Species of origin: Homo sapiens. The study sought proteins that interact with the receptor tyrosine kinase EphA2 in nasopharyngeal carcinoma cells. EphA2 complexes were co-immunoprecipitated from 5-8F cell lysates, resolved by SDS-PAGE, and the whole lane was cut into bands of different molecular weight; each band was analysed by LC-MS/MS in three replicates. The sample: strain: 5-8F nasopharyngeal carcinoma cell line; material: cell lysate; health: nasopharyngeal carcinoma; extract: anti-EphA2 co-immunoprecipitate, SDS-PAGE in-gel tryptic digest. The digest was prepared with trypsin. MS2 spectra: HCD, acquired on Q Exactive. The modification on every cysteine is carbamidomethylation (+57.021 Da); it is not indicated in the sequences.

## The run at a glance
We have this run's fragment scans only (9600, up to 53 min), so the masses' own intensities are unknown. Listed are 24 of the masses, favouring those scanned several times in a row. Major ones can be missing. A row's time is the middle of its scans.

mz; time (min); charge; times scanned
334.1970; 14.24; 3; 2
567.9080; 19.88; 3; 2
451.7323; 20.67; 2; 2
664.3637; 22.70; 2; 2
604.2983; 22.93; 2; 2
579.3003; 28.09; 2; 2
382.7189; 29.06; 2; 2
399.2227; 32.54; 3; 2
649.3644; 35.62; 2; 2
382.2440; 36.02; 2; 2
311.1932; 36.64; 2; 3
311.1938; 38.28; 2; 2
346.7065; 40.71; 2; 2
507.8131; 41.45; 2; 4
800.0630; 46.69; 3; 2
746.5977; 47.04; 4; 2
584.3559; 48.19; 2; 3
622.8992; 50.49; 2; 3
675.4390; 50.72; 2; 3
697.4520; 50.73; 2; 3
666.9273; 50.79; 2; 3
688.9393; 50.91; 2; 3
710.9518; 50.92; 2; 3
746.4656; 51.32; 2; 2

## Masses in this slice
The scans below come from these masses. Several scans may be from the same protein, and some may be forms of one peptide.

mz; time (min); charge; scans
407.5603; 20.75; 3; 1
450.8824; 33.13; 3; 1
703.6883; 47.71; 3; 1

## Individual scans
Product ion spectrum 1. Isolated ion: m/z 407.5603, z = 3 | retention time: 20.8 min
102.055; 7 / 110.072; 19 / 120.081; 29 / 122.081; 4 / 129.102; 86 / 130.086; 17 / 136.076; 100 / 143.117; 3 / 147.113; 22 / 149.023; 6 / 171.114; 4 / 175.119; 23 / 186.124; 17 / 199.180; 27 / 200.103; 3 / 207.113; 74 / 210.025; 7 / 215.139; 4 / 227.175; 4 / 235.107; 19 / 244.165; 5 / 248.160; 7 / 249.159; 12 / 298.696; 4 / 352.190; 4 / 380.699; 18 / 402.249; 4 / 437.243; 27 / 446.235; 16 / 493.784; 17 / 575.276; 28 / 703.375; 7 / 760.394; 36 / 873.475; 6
Putative IDs: unassigned

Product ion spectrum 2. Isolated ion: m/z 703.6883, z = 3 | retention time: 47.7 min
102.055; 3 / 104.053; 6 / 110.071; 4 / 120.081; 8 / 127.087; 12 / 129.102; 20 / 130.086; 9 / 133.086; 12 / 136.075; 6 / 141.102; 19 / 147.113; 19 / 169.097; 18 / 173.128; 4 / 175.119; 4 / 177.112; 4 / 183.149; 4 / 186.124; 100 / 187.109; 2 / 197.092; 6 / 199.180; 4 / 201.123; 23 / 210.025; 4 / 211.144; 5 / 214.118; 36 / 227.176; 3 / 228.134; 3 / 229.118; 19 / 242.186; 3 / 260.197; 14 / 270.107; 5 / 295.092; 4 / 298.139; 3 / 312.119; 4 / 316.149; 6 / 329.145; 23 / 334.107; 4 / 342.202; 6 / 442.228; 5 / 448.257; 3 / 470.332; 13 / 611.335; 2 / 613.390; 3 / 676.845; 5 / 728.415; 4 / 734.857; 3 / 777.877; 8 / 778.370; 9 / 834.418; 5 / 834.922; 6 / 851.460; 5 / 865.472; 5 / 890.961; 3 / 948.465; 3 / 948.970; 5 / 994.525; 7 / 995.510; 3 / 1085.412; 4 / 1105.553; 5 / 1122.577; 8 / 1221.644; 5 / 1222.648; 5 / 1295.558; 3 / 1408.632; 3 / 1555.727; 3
Putative IDs:
1) NVDLLSDMVQEHDE[+14.0157]PILK (good, 85%)
Source protein: Nucleosome assembly protein 1-like 1 (NAP1L1, P55209)
Assigned peaks:
102.055; 3 (imm E) / 104.053; 6 (imm M) / 110.071; 4 (imm H) / 120.081; 8 (n/a) / 127.087; 12 (n/a) / 129.102; 20 (y1-18) / 130.086; 9 (y1-17) / 133.086; 12 (n/a) / 136.075; 6 (n/a) / 141.102; 19 (n/a) / 147.113; 19 (y1) / 169.097; 18 (n/a) / 173.128; 4 (internal LS-28) / 175.119; 4 (n/a) / 177.112; 4 (n/a) / 183.149; 4 (internal PI-28) / 186.124; 100 (a2) / 187.109; 2 (n/a) / 197.092; 6 (b2-17) / 199.180; 4 (internal LL-28) / 201.123; 23 (internal LS) / 210.025; 4 (n/a) / 211.144; 5 (internal PI) / 214.118; 36 (b2) / 227.176; 3 (internal LL) / 228.134; 3 (internal VQ) / 229.118; 19 (internal DL) / 242.186; 3 (y2-18) / 260.197; 14 (y2) / 270.107; 5 (n/a) / 295.092; 4 (n/a) / 298.139; 3 (internal LSD-18) / 312.119; 4 (b3-17) / 316.149; 6 (internal LSD) / 329.145; 23 (b3) / 334.107; 4 (internal SDM) / 342.202; 6 (internal DLL) / 442.228; 5 (b4) / 448.257; 3 (n/a) / 470.332; 13 (y4) / 611.335; 2 (n/a) / 613.390; 3 (y5) / 676.845; 5 (y11^2) / 728.415; 4 (y6) / 734.857; 3 (n/a) / 777.877; 8 (y13^2) / 778.370; 9 (n/a) / 834.418; 5 (y14^2) / 834.922; 6 (y14^2 iso1) / 851.460; 5 (n/a) / 865.472; 5 (y7) / 890.961; 3 (y15^2) / 948.465; 3 (y16^2) / 948.970; 5 (y16^2 iso1) / 994.525; 7 (y8) / 995.510; 3 (n/a) / 1085.412; 4 (n/a) / 1105.553; 5 (y9-17) / 1122.577; 8 (y9) / 1221.644; 5 (y10) / 1222.648; 5 (y10 iso1) / 1295.558; 3 (n/a) / 1408.632; 3 (n/a) / 1555.727; 3 (n/a)

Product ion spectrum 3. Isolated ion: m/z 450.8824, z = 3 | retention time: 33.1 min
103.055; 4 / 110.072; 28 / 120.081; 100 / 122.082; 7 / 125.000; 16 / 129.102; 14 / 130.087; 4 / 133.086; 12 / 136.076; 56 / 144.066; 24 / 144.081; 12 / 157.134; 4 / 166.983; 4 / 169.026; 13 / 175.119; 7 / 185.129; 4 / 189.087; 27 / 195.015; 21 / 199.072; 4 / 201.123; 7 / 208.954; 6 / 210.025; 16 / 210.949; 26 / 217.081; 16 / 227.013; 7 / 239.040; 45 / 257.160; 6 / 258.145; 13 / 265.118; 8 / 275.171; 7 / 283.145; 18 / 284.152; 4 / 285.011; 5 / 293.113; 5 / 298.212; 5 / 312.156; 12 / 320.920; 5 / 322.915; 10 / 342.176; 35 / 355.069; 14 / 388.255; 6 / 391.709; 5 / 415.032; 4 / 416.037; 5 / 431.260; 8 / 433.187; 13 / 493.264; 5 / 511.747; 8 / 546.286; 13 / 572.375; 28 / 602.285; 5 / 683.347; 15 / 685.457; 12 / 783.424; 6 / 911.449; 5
Putative IDs:
1) FYEEVHDLE[+14.0157]R (good, 85%)
Source protein: Nucleosome assembly protein 1-like 1 (NAP1L1, P55209) (or a close relative)
Assigned peaks:
103.055; 4 (n/a) / 110.072; 28 (imm H) / 120.081; 100 (imm F) / 122.082; 7 (n/a) / 125.000; 16 (n/a) / 129.102; 14 (n/a) / 130.087; 4 (n/a) / 133.086; 12 (n/a) / 136.076; 56 (imm Y) / 144.066; 24 (n/a) / 144.081; 12 (n/a) / 157.134; 4 (n/a) / 166.983; 4 (n/a) / 169.026; 13 (n/a) / 175.119; 7 (y1) / 185.129; 4 (n/a) / 189.087; 27 (n/a) / 195.015; 21 (n/a) / 199.072; 4 (n/a) / 201.123; 7 (n/a) / 208.954; 6 (n/a) / 210.025; 16 (n/a) / 210.949; 26 (n/a) / 217.081; 16 (n/a) / 227.013; 7 (n/a) / 239.040; 45 (n/a) / 257.160; 6 (n/a) / 258.145; 13 (n/a) / 265.118; 8 (n/a) / 275.171; 7 (n/a) / 283.145; 18 (a2) / 284.152; 4 (n/a) / 285.011; 5 (n/a) / 293.113; 5 (n/a) / 298.212; 5 (n/a) / 312.156; 12 (n/a) / 320.920; 5 (n/a) / 322.915; 10 (n/a) / 342.176; 35 (y5^2) / 355.069; 14 (n/a) / 388.255; 6 (n/a) / 391.709; 5 (y6^2) / 415.032; 4 (n/a) / 416.037; 5 (n/a) / 431.260; 8 (y3) / 433.187; 13 (n/a) / 493.264; 5 (n/a) / 511.747; 8 (y8-18^2) / 546.286; 13 (y4) / 572.375; 28 (n/a) / 602.285; 5 (y9^2) / 683.347; 15 (y5) / 685.457; 12 (n/a) / 783.424; 6 (n/a) / 911.449; 5 (y7)

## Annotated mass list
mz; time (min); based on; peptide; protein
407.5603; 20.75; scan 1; no label; -
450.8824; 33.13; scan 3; FYEEVHDLE[+14.0157]R; NAP1L1 (or a close relative)
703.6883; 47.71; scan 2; NVDLLSDMVQEHDE[+14.0157]PILK; NAP1L1

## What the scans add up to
- Scans 2 and 3: 2 peptides of Nucleosome assembly protein 1-like 1 (NAP1L1, P55209). These scans cover residues 95-104 and 177-194 of its 391 residues. 1 of the peptides could also come from a close relative.